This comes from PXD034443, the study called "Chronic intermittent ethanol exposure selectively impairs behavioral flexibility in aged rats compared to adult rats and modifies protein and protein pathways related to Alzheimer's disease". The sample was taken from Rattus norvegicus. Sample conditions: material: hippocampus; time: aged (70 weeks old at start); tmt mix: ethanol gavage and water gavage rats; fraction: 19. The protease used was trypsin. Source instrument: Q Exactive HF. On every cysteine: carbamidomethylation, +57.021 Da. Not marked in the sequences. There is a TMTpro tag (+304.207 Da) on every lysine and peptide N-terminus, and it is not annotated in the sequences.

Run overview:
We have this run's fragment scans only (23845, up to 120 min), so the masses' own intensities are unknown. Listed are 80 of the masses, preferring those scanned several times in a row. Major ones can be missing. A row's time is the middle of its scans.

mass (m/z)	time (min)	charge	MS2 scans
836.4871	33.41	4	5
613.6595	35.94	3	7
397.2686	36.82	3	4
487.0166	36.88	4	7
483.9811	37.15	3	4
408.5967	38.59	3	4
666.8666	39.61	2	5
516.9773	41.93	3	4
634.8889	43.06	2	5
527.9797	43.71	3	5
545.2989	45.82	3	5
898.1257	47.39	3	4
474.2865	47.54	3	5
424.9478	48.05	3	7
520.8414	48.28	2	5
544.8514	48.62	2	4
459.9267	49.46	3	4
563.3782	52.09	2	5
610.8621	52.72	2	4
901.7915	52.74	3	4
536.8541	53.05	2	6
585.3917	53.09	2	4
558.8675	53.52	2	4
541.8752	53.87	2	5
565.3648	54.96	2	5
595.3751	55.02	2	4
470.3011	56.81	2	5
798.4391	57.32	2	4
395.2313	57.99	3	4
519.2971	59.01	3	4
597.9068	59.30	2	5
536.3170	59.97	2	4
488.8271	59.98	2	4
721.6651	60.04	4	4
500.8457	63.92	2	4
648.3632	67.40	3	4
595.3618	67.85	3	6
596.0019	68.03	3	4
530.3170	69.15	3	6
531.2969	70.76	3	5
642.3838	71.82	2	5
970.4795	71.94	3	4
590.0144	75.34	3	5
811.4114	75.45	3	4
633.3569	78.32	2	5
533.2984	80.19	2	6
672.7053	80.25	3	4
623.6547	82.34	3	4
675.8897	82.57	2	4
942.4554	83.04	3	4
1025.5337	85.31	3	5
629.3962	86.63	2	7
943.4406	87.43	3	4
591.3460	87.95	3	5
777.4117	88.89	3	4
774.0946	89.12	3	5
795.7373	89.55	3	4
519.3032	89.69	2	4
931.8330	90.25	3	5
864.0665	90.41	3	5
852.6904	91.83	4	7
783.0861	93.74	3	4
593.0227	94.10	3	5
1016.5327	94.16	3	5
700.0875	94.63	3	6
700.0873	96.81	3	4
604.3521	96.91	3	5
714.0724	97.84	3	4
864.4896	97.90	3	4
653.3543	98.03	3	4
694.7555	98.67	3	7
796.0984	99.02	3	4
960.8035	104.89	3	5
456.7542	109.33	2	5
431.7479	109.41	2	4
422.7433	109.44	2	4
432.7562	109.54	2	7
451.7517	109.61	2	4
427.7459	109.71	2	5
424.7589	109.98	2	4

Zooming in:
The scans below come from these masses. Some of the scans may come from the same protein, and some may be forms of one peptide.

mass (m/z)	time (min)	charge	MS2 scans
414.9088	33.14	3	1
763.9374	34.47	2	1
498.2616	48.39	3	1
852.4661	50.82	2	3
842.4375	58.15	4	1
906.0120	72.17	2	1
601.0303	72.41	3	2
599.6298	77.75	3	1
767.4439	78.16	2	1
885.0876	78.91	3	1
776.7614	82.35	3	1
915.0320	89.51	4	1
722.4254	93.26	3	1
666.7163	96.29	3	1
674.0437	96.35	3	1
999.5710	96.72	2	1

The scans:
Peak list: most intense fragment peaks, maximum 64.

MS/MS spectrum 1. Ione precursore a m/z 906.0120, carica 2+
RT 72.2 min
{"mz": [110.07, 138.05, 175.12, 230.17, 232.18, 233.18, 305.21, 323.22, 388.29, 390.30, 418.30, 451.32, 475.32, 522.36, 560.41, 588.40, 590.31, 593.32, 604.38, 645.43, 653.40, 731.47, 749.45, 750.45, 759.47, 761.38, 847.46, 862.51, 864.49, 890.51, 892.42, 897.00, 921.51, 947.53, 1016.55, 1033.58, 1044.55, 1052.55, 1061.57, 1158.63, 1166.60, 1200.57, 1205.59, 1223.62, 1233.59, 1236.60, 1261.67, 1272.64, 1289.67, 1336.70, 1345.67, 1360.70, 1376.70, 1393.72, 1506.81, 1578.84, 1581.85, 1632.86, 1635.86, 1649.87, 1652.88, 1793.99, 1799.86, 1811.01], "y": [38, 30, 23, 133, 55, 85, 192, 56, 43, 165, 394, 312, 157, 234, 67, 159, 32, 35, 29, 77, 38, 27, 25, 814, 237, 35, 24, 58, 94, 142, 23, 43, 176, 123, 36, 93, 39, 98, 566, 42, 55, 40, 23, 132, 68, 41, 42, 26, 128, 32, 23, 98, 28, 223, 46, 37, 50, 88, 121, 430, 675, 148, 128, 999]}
Interpreted peaks: 305.21 (intact tag); 390.30 (a1+); 418.30 (b1+); 451.32 (y1+); 475.32 (b2+); 522.36 (y2+); 560.41 (a3+); 588.40 (b3+); 645.43 (b4+); 653.40 (y3+); 731.47 (a5+); 750.45 (y4+); 759.47 (b5+); 847.46 (y5-NH3+); 862.51 (a6+); 864.49 (y5+); 890.51 (b6+); 897.00 (precursor-H2O++); 921.51 (y6+); 947.53 (b7+); 1033.58 (a8+); 1044.55 (b8-NH3+); 1052.55 (y7+); 1061.57 (b8+); 1158.63 (b9+); 1166.60 (y8+); 1223.62 (y9+); 1261.67 (a10+); 1272.64 (b10-NH3+); 1289.67 (b10+); 1336.70 (y10+); 1360.70 (b11+); 1376.70 (y11-NH3+); 1393.72 (y11+); 1811.01 (precursor+)
Interpretation: IGLGNMGNPMAK
Conf.: almost certain, 99%
Protein: 3-hydroxyisobutyrate dehydrogenase, mitochondrial (Hibadh, P29266)

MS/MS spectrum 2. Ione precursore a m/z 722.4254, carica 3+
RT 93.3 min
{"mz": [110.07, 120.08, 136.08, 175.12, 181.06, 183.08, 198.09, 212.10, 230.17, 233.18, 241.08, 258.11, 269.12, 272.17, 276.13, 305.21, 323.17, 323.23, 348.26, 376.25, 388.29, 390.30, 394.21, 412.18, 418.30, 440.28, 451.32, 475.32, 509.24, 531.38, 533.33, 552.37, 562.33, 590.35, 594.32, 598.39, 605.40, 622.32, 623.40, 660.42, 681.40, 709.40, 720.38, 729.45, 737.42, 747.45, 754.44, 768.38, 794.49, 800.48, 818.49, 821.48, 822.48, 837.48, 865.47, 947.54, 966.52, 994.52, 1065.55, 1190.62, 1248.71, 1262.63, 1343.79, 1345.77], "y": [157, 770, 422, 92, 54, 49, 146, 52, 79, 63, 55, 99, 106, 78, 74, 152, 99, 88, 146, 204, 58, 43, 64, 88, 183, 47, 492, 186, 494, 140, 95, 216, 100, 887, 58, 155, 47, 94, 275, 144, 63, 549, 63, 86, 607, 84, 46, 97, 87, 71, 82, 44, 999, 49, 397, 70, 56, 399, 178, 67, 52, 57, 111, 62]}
Interpreted peaks: 120.08 (Imm-F); 305.21 (intact tag); 323.17 (internal-PPQ); 348.26 (a1+); 376.25 (b1+); 394.21 (internal-PPQA); 412.18 (internal-PQAD); 451.32 (y1+); 509.24 (internal-PPQAD); 552.37 (y2+); 562.33 (b2+); 605.40 (y3-H2O+); 622.32 (internal-PPQADI); 623.40 (y3+); 681.40 (a3+); 709.40 (b3+); 794.49 (a4+); 822.48 (b4+); 1343.79 (y10+)
Interpretation: AWFLPPQADIVATK
Conf.: almost certain, 99%
Protein: Amino acid transporter heavy chain SLC3A2 (Slc3a2, Q794F9)

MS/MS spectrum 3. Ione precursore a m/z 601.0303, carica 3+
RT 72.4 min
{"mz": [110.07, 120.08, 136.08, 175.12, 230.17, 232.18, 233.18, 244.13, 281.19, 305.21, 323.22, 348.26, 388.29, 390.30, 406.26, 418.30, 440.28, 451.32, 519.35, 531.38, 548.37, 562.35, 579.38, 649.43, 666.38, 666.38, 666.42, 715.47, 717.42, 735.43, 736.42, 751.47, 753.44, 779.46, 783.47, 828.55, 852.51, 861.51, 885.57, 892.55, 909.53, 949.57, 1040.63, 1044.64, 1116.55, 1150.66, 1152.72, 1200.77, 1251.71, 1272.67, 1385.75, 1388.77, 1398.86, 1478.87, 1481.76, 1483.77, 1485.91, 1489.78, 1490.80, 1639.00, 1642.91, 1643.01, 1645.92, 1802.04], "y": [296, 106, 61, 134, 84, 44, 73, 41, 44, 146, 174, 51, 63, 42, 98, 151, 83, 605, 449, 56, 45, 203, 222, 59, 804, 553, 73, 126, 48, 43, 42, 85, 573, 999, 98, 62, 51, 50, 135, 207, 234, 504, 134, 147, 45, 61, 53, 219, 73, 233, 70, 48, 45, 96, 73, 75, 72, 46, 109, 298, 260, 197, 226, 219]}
Interpreted peaks: 244.13 (internal-GVS); 305.21 (intact tag); 406.26 (b1+); 451.32 (y1+); 519.35 (b2+); 562.35 (y2-NH3+); 579.38 (y2+); 666.38 (b3+); 715.47 (b4-CH4SO+); 735.43 (y4-H2O+); 736.42 (y4-NH3+); 751.47 (a4+); 753.44 (y4+); 779.46 (b4+); 828.55 (b5-CH4SO+); 852.51 (y5+); 885.57 (b6-CH4SO+); 892.55 (b5+); 909.53 (y6+); 949.57 (b6+)
Interpretation: TIM[Oxidation]LLGVSSQK
Conf.: almost certain, 99%
Protein: RAS guanyl-releasing protein 1 (Rasgrp1, Q9R1K8)

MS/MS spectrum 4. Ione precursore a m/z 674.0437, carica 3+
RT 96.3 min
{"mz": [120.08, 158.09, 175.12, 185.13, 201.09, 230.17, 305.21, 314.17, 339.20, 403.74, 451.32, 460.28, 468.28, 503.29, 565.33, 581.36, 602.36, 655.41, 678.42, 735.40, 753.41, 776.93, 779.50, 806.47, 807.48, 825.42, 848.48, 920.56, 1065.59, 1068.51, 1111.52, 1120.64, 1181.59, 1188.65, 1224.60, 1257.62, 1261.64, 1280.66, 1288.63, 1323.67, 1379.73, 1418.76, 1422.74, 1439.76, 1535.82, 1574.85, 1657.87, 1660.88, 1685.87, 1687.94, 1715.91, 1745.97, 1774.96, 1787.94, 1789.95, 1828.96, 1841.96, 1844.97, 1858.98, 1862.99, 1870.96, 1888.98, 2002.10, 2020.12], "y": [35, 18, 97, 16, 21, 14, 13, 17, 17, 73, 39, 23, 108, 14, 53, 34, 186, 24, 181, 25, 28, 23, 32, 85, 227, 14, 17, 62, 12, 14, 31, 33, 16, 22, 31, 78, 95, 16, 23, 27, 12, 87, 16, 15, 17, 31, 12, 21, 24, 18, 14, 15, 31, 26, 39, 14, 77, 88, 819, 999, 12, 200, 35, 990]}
Interpreted peaks: 120.08 (Imm-F); 158.09 (y1-NH3+); 175.12 (y1+); 305.21 (intact tag); 468.28 (b1+); 503.29 (y5+); 581.36 (b2+); 602.36 (y6+); 776.93 (y14++); 779.50 (b4+); 1111.52 (y10-NH3+); 1224.60 (y11-NH3+); 1323.67 (y12-NH3+); 1418.76 (b9+); 1422.74 (y13-NH3+); 1439.76 (y13+); 1535.82 (y14-NH3+); 1574.85 (b11+); 1687.94 (b12+); 1774.96 (b13+); 1828.96 (b14-NH3+); 2020.12 (precursor+)
Interpretation: YLVVLNFQDVGLSAR with a sodium ion in place of a proton (+21.982 Da) (unlocalised)
Conf.: highly likely, 90%
Protein: Amino acid transporter heavy chain SLC3A2 (Slc3a2, Q794F9)

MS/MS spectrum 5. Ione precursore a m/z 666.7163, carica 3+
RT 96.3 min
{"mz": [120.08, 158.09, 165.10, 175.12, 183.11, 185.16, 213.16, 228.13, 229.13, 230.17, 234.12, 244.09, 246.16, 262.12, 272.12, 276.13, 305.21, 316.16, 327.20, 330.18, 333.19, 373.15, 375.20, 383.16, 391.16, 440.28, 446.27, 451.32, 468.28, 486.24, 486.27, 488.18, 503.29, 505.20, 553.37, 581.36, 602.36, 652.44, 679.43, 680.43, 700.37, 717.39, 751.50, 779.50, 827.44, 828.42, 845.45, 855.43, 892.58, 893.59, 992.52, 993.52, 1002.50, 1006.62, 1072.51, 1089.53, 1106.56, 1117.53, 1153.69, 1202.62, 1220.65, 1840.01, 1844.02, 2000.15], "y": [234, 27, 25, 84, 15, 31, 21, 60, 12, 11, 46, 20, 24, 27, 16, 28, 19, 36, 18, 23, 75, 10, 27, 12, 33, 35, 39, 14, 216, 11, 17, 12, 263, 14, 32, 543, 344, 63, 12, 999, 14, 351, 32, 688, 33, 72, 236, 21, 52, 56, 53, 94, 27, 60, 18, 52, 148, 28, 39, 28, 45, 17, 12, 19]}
Against scan 4, the neutral mass is about 21.98 Da lighter. Shared peaks include that scan's b1+, b2+, b4+, y1+, y5+ and y6+.
Interpreted peaks: 120.08 (Imm-F); 158.09 (y1-NH3+); 175.12 (y1+); 185.16 (internal-LV-CO); 213.16 (internal-LV); 228.13 (internal-LN); 229.13 (y2-NH3+); 234.12 (internal-NF-CO); 244.09 (internal-QD); 246.16 (y2+); 262.12 (internal-NF); 272.12 (internal-DVG); 276.13 (internal-FQ); 305.21 (intact tag); 316.16 (y3-NH3+); 327.20 (internal-VLN); 333.19 (y3+); 375.20 (internal-LNF); 391.16 (internal-FQD); 440.28 (a1+); 446.27 (y4+); 468.28 (b1+); 486.27 (y5-NH3+); 503.29 (y5+); 505.20 (internal-NFQD); 553.37 (a2+); 581.36 (b2+); 602.36 (y6+); 652.44 (a3+); 680.43 (b3+); 700.37 (y7-NH3+); 717.39 (y7+); 751.50 (a4+); 779.50 (b4+); 827.44 (y8-H2O+); 828.42 (y8-NH3+); 845.45 (y8+); 892.58 (b5+); 893.59 (b5+ isotope); 992.52 (y9+); 1006.62 (b6+); 1089.53 (y10-NH3+); 1106.56 (y10+); 1153.69 (b7+); 1202.62 (y11-NH3+)
Interpretation: YLVVLNFQDVGLSAR
Conf.: almost certain, 99%
Protein: Amino acid transporter heavy chain SLC3A2 (Slc3a2, Q794F9)

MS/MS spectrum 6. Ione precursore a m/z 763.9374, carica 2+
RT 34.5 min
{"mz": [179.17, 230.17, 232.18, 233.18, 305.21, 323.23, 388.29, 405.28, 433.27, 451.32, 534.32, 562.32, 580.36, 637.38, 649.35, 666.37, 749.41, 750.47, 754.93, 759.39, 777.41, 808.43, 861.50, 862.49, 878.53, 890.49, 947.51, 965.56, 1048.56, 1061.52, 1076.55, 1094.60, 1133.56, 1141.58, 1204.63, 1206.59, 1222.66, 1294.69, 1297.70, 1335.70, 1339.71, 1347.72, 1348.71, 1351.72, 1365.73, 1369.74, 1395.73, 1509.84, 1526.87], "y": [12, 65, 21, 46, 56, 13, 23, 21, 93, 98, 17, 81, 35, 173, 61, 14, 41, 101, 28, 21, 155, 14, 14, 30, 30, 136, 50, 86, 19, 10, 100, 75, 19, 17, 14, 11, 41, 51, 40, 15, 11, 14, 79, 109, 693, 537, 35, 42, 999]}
Interpreted peaks: 305.21 (intact tag); 405.28 (a1+); 433.27 (b1+); 451.32 (y1+); 534.32 (a2+); 562.32 (b2+); 580.36 (y2+); 637.38 (y3+); 649.35 (b3+); 749.41 (a4+); 750.47 (y4+); 754.93 (precursor-H2O++); 759.39 (b4-H2O+); 777.41 (b4+); 861.50 (y5-NH3+); 862.49 (a5+); 878.53 (y5+); 890.49 (b5+); 947.51 (b6+); 965.56 (y6+); 1048.56 (a7+); 1076.55 (b7+); 1094.60 (y7+); 1526.87 (precursor+)
Interpretation: QESQLGEK
Conf.: almost certain, 99%
Protein: Centrosomal protein 170 (Cep170, A0A0G2K315)

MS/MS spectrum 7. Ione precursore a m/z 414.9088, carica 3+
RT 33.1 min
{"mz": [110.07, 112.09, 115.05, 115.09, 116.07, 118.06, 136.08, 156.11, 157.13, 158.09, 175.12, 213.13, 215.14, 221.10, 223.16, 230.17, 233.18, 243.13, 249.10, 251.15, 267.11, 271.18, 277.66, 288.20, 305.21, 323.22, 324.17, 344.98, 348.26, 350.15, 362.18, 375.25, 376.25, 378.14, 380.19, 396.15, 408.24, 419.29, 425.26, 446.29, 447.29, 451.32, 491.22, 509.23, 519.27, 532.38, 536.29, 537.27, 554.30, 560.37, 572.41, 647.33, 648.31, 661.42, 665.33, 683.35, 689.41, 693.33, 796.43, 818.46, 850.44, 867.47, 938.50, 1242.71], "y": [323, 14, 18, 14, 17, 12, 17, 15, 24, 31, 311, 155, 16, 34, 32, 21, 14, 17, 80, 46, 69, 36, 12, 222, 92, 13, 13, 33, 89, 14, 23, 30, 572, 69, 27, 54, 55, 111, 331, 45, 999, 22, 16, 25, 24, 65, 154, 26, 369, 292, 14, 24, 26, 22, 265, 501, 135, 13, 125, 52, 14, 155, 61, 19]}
Interpreted peaks: 110.07 (Imm-H); 112.09 (Imm-R-NH3); 158.09 (y1-NH3+); 175.12 (y1+); 213.13 (y3++); 215.14 (internal-LE-CO); 223.16 (internal-HL-CO); 243.13 (internal-LE); 249.10 (internal-EH-H2O); 251.15 (internal-HL); 267.11 (internal-EH); 271.18 (y2-NH3+); 277.66 (y4++); 288.20 (y2+); 305.21 (intact tag); 348.26 (a1+); 362.18 (internal-EHL-H2O); 376.25 (b1+); 378.14 (internal-EEH-H2O); 380.19 (internal-EHL); 396.15 (internal-EEH); 408.24 (y3-NH3+); 419.29 (a2+); 425.26 (y3+); 447.29 (b2+); 509.23 (internal-LEEH); 532.38 (a3+); 536.29 (y4-H2O+); 537.27 (y4-NH3+); 554.30 (y4+); 560.37 (b3+); 661.42 (a4+); 665.33 (y5-H2O+); 683.35 (y5+); 689.41 (b4+); 796.43 (y6+); 818.46 (b5+); 850.44 (y7-NH3+); 867.47 (y7+); 1242.71 (precursor+)
Interpretation: AALEEHLR
Conf.: almost certain, 99%
Protein: Centrosomal protein 170 (Cep170, A0A0G2K315)

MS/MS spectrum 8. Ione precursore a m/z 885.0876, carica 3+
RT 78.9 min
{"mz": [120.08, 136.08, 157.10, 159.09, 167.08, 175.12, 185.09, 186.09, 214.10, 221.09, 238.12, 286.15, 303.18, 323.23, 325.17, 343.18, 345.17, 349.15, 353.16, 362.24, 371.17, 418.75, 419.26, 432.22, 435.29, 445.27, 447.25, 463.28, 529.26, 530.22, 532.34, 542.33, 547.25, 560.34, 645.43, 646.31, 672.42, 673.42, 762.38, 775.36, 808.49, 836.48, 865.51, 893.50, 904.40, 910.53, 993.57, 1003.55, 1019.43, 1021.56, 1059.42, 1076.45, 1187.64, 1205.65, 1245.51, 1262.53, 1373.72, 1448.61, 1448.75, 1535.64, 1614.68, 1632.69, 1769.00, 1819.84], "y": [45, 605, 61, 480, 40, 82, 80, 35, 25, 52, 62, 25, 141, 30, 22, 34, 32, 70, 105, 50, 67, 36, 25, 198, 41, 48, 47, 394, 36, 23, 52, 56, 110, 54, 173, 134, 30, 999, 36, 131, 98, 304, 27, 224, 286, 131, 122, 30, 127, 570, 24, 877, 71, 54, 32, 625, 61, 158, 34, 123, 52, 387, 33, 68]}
Interpreted peaks: 136.08 (Imm-Y); 157.10 (internal-PS-CO); 159.09 (Imm-W); 167.08 (internal-PS-H2O); 175.12 (y1+); 185.09 (internal-PS); 186.09 (internal-GQ); 221.09 (internal-YG); 286.15 (y2-NH3+); 303.18 (y2+); 349.15 (internal-YGQ); 353.16 (internal-PSW-H2O); 362.24 (b1+); 371.17 (internal-PSW); 432.22 (y3+); 435.29 (a2+); 445.27 (b2-H2O+); 463.28 (b2+); 530.22 (y4-NH3+); 532.34 (a3+); 542.33 (b3-H2O+); 547.25 (y4+); 560.34 (b3+); 645.43 (a4+); 646.31 (y5+); 673.42 (b4+); 775.36 (y6+); 808.49 (a5+); 836.48 (b5+); 865.51 (a6+); 893.50 (b6+); 904.40 (y7+); 993.57 (a7+); 1003.55 (b7-H2O+); 1019.43 (y8+); 1021.56 (b7+); 1059.42 (y9-NH3+); 1076.45 (y9+); 1187.64 (b9-H2O+); 1205.65 (b9+); 1245.51 (y10-NH3+); 1262.53 (y10+); 1373.72 (b10-H2O+); 1448.61 (y11+); 1535.64 (y12+); 1614.68 (y13-H2O+); 1632.69 (y13+)
Interpretation: GTPLYGQPSWWGDEEVDEQR
Conf.: almost certain, 99%
Protein: Centrosomal protein 170 (Cep170, A0A0G2K315)

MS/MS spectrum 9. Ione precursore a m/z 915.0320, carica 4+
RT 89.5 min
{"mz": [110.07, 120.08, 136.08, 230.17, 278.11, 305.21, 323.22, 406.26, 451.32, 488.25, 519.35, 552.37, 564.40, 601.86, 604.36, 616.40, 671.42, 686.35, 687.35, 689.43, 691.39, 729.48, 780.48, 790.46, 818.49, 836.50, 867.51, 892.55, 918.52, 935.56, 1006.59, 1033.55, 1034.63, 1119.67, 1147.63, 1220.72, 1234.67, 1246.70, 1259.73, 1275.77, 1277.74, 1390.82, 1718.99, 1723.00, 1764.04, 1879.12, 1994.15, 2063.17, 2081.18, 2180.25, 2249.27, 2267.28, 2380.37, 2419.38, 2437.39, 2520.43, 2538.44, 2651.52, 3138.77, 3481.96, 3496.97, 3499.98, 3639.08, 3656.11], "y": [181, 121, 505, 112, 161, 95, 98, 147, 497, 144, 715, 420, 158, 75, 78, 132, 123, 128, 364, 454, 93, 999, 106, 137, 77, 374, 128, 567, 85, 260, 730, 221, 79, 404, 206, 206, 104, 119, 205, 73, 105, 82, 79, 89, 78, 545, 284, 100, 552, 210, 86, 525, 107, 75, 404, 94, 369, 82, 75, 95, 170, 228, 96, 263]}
Interpreted peaks: 110.07 (Imm-H); 120.08 (Imm-F); 136.08 (Imm-Y); 278.11 (internal-YN); 305.21 (intact tag); 406.26 (b1+); 451.32 (y1+); 488.25 (internal-PLYN); 519.35 (b2+); 552.37 (y2+); 616.40 (b3+); 671.42 (y3-H2O+); 689.43 (y3+); 729.48 (b4+); 818.49 (y4-H2O+); 836.50 (y4+); 892.55 (b5+); 935.56 (y5+); 1006.59 (b6+); 1034.63 (y6+); 1119.67 (b7+); 1220.72 (b8+); 1246.70 (b18-H2O++); 1259.73 (b9-H2O+); 1275.77 (y8+); 1277.74 (b9+); 1390.82 (b10+); 1994.15 (y12+); 2063.17 (y13-H2O+); 2081.18 (y13+); 2180.25 (y14+); 2380.37 (y16+); 2419.38 (y17-H2O+); 2437.39 (y17+); 2520.43 (y18-H2O+); 2538.44 (y18+); 2651.52 (y19+); 3138.77 (y23+)
Interpretation: TIPLYNLTGLSVSNGKDQLVVFHTK
Conf.: almost certain, 99%
Protein: Unconventional myosin-Id (Myo1d, Q63357)
Another precursor seems to contribute: LGESVQDLSSFDEYSSELK/3 at m/z 914.47, with 564.40 (y2+); 604.36 (b3+); 691.39 (b4+); 780.48 (y4+); 790.46 (b5+); 867.51 (y5+); 918.52 (b6+); 1033.55 (b7+)

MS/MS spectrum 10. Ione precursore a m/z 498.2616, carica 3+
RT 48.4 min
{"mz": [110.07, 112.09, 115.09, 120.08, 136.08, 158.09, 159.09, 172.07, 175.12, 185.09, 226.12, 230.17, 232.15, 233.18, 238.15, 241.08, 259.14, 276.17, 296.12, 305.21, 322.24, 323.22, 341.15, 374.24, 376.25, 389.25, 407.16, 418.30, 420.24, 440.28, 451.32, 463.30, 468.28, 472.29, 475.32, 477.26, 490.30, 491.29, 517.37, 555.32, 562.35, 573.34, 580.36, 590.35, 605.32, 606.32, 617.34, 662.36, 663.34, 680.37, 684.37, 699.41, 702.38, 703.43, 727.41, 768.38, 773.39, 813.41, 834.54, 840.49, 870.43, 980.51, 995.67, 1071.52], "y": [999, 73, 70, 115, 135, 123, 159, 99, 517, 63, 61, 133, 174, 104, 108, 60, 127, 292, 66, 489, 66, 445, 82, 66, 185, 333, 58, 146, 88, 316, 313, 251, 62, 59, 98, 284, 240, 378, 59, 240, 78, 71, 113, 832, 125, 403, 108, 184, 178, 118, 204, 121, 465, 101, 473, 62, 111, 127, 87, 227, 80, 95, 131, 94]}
Interpreted peaks: -
Interpretation: not identified

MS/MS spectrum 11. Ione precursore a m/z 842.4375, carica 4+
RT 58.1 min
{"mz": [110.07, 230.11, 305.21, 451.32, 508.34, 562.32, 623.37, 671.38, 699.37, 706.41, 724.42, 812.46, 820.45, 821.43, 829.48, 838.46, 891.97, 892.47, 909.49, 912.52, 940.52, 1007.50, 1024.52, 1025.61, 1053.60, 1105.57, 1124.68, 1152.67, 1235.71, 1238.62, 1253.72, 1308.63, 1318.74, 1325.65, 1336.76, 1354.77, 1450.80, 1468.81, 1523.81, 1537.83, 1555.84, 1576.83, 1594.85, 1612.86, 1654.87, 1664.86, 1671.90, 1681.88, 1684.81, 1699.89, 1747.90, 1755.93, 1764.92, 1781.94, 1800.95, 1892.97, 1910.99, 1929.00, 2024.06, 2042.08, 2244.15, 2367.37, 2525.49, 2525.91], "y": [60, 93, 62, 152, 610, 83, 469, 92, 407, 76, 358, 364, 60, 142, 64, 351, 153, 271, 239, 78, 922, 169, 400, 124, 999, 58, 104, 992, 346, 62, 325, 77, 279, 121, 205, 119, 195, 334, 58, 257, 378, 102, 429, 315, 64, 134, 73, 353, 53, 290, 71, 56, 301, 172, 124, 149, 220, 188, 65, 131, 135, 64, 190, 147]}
Interpreted peaks: 110.07 (Imm-H); 230.11 (internal-TQ); 305.21 (intact tag); 451.32 (y1+); 508.34 (y2+); 562.32 (b2+); 623.37 (y3+); 671.38 (a3+); 699.37 (b3+); 706.41 (y4-H2O+); 724.42 (y4+); 812.46 (b4+); 820.45 (y5-H2O+); 821.43 (y5-NH3+); 838.46 (y5+); 891.97 (b14-H2O++); 892.47 (y6-NH3+); 909.49 (y6+); 912.52 (a5+); 940.52 (b5+); 1007.50 (y7-NH3+); 1024.52 (y7+); 1025.61 (a6+); 1053.60 (b6+); 1105.57 (y8-H2O+); 1124.68 (a7+); 1152.67 (b7+); 1235.71 (b8-H2O+); 1238.62 (y9+); 1253.72 (b8+); 1308.63 (y10-NH3+); 1325.65 (y10+); 1336.76 (b9-H2O+); 1354.77 (b9+); 1450.80 (b10-H2O+); 1468.81 (b10+); 1537.83 (b11-H2O+); 1555.84 (b11+); 1594.85 (b12-H2O+); 1612.86 (b12+); 1671.90 (a13+); 1681.88 (b13-H2O+); 1699.89 (b13+); 1800.95 (b14+); 1910.99 (b15-H2O+); 1929.00 (b15+); 2024.06 (b16-H2O+); 2042.08 (b16+); 2244.15 (b18+)
Interpretation: QEHLQLVTTNSGSTQLSDVDANTDGK
Conf.: almost certain, 99%
Protein: TP53-binding protein 1 (Tp53bp1, F1M842)

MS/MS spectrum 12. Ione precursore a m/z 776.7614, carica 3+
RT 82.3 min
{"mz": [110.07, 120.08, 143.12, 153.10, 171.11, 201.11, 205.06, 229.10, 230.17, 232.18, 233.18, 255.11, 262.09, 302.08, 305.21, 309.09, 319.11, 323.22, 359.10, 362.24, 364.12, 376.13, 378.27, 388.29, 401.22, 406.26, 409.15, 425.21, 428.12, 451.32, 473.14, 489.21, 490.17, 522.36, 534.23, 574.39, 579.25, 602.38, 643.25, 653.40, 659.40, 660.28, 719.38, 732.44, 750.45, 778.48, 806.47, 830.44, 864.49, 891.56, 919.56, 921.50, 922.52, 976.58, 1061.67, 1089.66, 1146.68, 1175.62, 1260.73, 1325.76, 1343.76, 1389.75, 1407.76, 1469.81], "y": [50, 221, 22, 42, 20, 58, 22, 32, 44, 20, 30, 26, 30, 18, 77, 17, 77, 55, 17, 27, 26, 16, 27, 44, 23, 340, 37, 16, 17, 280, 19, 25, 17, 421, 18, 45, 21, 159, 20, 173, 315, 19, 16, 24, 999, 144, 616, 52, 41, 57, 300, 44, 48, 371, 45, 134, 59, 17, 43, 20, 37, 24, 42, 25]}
Compared with scan 1, this peptide measures about 517.25 Da heavier. The peaks in common include that scan's y1+, y2+, y3+, y4+ and y5+. Shifted by that mass: that scan's b6+ to 1407.76 (b11+ here).
Interpreted peaks: 120.08 (Imm-F); 143.12 (internal-IG-CO); 171.11 (internal-IG); 201.11 (internal-PM-CO); 205.06 (internal-M[Oxidation]G); 229.10 (internal-PM); 262.09 (internal-NM[Oxidation]); 305.21 (intact tag); 319.11 (internal-GNM[Oxidation]); 376.13 (internal-GNM[Oxidation]G); 378.27 (a1+); 401.22 (internal-PVGF); 406.26 (b1+); 451.32 (y1+); 522.36 (y2+); 574.39 (a3+); 602.38 (b3+); 653.40 (y3+); 659.40 (b4+); 732.44 (y4-H2O+); 750.45 (y4+); 778.48 (a5+); 806.47 (b5+); 864.49 (y5+); 891.56 (a6+); 919.56 (b6+); 976.58 (b7+); 1061.67 (a8+); 1089.66 (b8+); 1146.68 (b9+); 1175.62 (y9-CH4SO+); 1260.73 (b10+); 1343.76 (b11-CH4SO+); 1389.75 (b11-H2O+); 1407.76 (b11+)
Interpretation: TPVGFIGLGNM[Oxidation]GNPMAK
Conf.: almost certain, 99%
Protein: 3-hydroxyisobutyrate dehydrogenase, mitochondrial (Hibadh, P29266)

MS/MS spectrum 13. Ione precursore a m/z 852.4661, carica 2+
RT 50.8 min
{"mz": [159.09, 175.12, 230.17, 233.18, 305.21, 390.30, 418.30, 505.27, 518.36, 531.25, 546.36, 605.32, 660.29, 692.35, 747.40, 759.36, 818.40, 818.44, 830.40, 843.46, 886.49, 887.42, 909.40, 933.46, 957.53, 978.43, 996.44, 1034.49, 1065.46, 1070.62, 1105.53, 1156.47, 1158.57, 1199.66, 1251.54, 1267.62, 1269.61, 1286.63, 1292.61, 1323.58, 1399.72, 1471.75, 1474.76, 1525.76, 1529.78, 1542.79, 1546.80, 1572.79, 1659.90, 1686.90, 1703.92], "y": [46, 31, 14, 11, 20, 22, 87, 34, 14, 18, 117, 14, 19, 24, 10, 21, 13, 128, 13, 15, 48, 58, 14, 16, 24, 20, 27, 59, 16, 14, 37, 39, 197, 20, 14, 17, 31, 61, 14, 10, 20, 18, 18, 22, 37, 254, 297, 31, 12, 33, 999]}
Interpreted peaks: 175.12 (y1+); 305.21 (intact tag); 390.30 (a1+); 418.30 (b1+); 505.27 (y4+); 518.36 (a2+); 546.36 (b2+); 747.40 (y6+); 818.44 (y7+); 843.46 (precursor-H2O++); 886.49 (b5+); 933.46 (y8+); 957.53 (b6+); 1070.62 (b7+); 1158.57 (y10+); 1199.66 (b8+); 1269.61 (y11-NH3+); 1286.63 (y11+); 1703.92 (precursor+)
Interpretation: LQPQDALETQTR
Conf.: almost certain, 99%
Protein: mRNA cap guanine-N(7) methyltransferase (Rnmt, Q5U2U7)

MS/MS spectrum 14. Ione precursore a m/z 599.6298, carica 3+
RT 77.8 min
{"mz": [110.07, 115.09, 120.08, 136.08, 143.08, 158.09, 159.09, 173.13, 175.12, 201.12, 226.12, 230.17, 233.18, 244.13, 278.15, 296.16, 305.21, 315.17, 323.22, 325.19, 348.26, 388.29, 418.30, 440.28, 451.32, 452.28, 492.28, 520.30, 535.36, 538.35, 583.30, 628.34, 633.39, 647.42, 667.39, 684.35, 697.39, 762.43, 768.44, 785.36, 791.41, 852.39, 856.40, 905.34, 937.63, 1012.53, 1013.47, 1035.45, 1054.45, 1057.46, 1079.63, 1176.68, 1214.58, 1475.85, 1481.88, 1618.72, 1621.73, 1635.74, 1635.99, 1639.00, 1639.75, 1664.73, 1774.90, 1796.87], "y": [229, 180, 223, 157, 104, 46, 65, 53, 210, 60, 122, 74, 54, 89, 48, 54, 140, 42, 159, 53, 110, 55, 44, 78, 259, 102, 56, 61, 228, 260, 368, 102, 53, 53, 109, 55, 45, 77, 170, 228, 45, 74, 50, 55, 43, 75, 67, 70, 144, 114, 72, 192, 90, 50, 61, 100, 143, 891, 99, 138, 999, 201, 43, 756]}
Interpreted peaks: 120.08 (Imm-F); 158.09 (y1-NH3+); 175.12 (y1+); 305.21 (intact tag); 520.30 (b3+); 583.30 (y5+); 633.39 (b4+); 762.43 (b5+); 785.36 (y7+); 905.34 (y8-NH3+); 1012.53 (b7+); 1035.45 (y9+); 1214.58 (b9+); 1796.87 (precursor+)
Interpretation: TGGLEIDSDFGGFR, carrying a sodium ion in place of a proton (+21.982 Da) at an undetermined site
Conf.: about even, 40%
Protein: Apoptosis-inducing factor 1, mitochondrial (Aifm1, Q9JM53), if the peptide is right

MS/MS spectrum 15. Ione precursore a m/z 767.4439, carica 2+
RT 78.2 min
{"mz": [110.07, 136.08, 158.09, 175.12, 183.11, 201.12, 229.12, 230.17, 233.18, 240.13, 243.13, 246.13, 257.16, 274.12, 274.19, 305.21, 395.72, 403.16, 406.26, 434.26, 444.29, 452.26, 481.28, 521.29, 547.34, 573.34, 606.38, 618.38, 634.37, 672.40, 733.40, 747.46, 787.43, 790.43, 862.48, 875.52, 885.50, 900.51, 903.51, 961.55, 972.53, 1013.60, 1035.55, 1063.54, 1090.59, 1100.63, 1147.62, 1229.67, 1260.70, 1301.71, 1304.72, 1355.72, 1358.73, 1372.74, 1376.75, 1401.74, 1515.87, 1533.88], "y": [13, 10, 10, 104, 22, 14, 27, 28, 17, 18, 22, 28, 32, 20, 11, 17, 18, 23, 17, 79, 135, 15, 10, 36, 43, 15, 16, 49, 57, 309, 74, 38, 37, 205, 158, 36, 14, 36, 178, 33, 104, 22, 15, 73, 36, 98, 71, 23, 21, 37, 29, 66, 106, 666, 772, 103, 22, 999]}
Interpreted peaks: 158.09 (y1-NH3+); 175.12 (y1+); 257.16 (y2-NH3+); 274.19 (y2+); 305.21 (intact tag); 406.26 (a1+); 434.26 (b1+); 444.29 (y4+); 521.29 (b2+); 573.34 (y5+); 606.38 (a3+); 634.37 (b3+); 672.40 (y6+); 747.46 (b4+); 787.43 (y7+); 862.48 (b5+); 900.51 (y8+); 961.55 (b6+); 1013.60 (y9+); 1090.59 (b7+); 1100.63 (y10+); 1147.62 (b8+); 1260.70 (b9+); 1533.88 (precursor+)
Interpretation: ESIIDVEGIVR
Conf.: almost certain, 99%
Protein: Aspartate--tRNA ligase, cytoplasmic (Dars1, P15178)

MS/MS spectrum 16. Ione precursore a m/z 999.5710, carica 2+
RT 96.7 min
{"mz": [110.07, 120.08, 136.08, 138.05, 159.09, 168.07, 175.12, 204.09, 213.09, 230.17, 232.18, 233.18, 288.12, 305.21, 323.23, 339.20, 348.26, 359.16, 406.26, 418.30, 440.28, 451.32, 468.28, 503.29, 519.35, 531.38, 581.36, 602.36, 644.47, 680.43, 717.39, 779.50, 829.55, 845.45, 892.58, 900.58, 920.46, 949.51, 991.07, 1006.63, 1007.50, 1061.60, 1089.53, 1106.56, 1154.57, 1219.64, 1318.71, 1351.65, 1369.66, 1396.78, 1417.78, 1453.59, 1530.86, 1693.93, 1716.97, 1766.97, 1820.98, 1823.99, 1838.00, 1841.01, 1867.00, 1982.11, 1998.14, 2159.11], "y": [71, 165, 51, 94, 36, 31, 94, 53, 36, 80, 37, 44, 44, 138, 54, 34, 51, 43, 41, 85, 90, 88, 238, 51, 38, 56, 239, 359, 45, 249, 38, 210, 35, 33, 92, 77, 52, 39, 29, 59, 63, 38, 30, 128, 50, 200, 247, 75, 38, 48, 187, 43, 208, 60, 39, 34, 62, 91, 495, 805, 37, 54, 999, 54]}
The same neutral mass as scan 5, in a different charge state and at about the same time. The peaks in common include that scan's b5+, b6+, y1+, y5+, y6+, y7+, y8+ and y10+.
Interpreted peaks: 120.08 (Imm-F); 136.08 (Imm-Y); 175.12 (y1+); 305.21 (intact tag); 440.28 (a1+); 468.28 (b1+); 503.29 (y5+); 581.36 (b2+); 602.36 (y6+); 680.43 (b3+); 717.39 (y7+); 779.50 (b4+); 845.45 (y8+); 892.58 (b5+); 1006.63 (b6+); 1089.53 (y10-NH3+); 1106.56 (y10+); 1219.64 (y11+); 1318.71 (y12+); 1396.78 (b9+); 1417.78 (y13+); 1530.86 (y14+); 1998.14 (precursor+)
Interpretation: YLVVLNFQDVGLSAR
Conf.: almost certain, 99%
Protein: Amino acid transporter heavy chain SLC3A2 (Slc3a2, Q794F9)

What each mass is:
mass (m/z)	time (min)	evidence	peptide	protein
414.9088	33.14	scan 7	AALEEHLR	Cep170
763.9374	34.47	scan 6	QESQLGEK	Cep170
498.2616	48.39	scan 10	unknown	-
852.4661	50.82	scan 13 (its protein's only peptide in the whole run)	LQPQDALETQTR	Rnmt (rests on one peptide)
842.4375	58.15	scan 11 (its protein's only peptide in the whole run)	QEHLQLVTTNSGSTQLSDVDANTDGK	Tp53bp1 (rests on one peptide)
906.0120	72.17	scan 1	IGLGNMGNPMAK	Hibadh
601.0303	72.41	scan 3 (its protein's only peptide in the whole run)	TIM[Oxidation]LLGVSSQK	Rasgrp1 (rests on one peptide)
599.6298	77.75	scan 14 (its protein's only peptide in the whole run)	TGGLEIDSDFGGFR, carrying a sodium ion in place of a proton (+21.982 Da) at an undetermined site (only a guess)	Aifm1, if the peptide is right (rests on one peptide)
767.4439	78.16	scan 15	ESIIDVEGIVR	Dars1
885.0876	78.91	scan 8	GTPLYGQPSWWGDEEVDEQR	Cep170
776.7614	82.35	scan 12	TPVGFIGLGNM[Oxidation]GNPMAK	Hibadh
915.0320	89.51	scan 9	TIPLYNLTGLSVSNGKDQLVVFHTK	Myo1d
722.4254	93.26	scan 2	AWFLPPQADIVATK	Slc3a2
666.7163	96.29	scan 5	YLVVLNFQDVGLSAR	Slc3a2
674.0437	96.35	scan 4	YLVVLNFQDVGLSAR plus a sodium ion in place of a proton (+21.982 Da), site not determined	Slc3a2
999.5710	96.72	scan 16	YLVVLNFQDVGLSAR	Slc3a2

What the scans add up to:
- Scans 1 and 12: 2 peptides of 3-hydroxyisobutyrate dehydrogenase, mitochondrial (Hibadh, P29266). These scans cover residues 39-55 of its 335 residues.
- Scans 2, 4, 5 and 16: 2 peptides of Amino acid transporter heavy chain SLC3A2 (Slc3a2, Q794F9). These scans cover residues 210-223 and 457-471 of its 527 residues.
- Scans 6, 7 and 8: 3 peptides of Centrosomal protein 170 (Cep170, A0A0G2K315). These scans cover residues 172-191, 393-400 and 837-844 of its 1650 residues.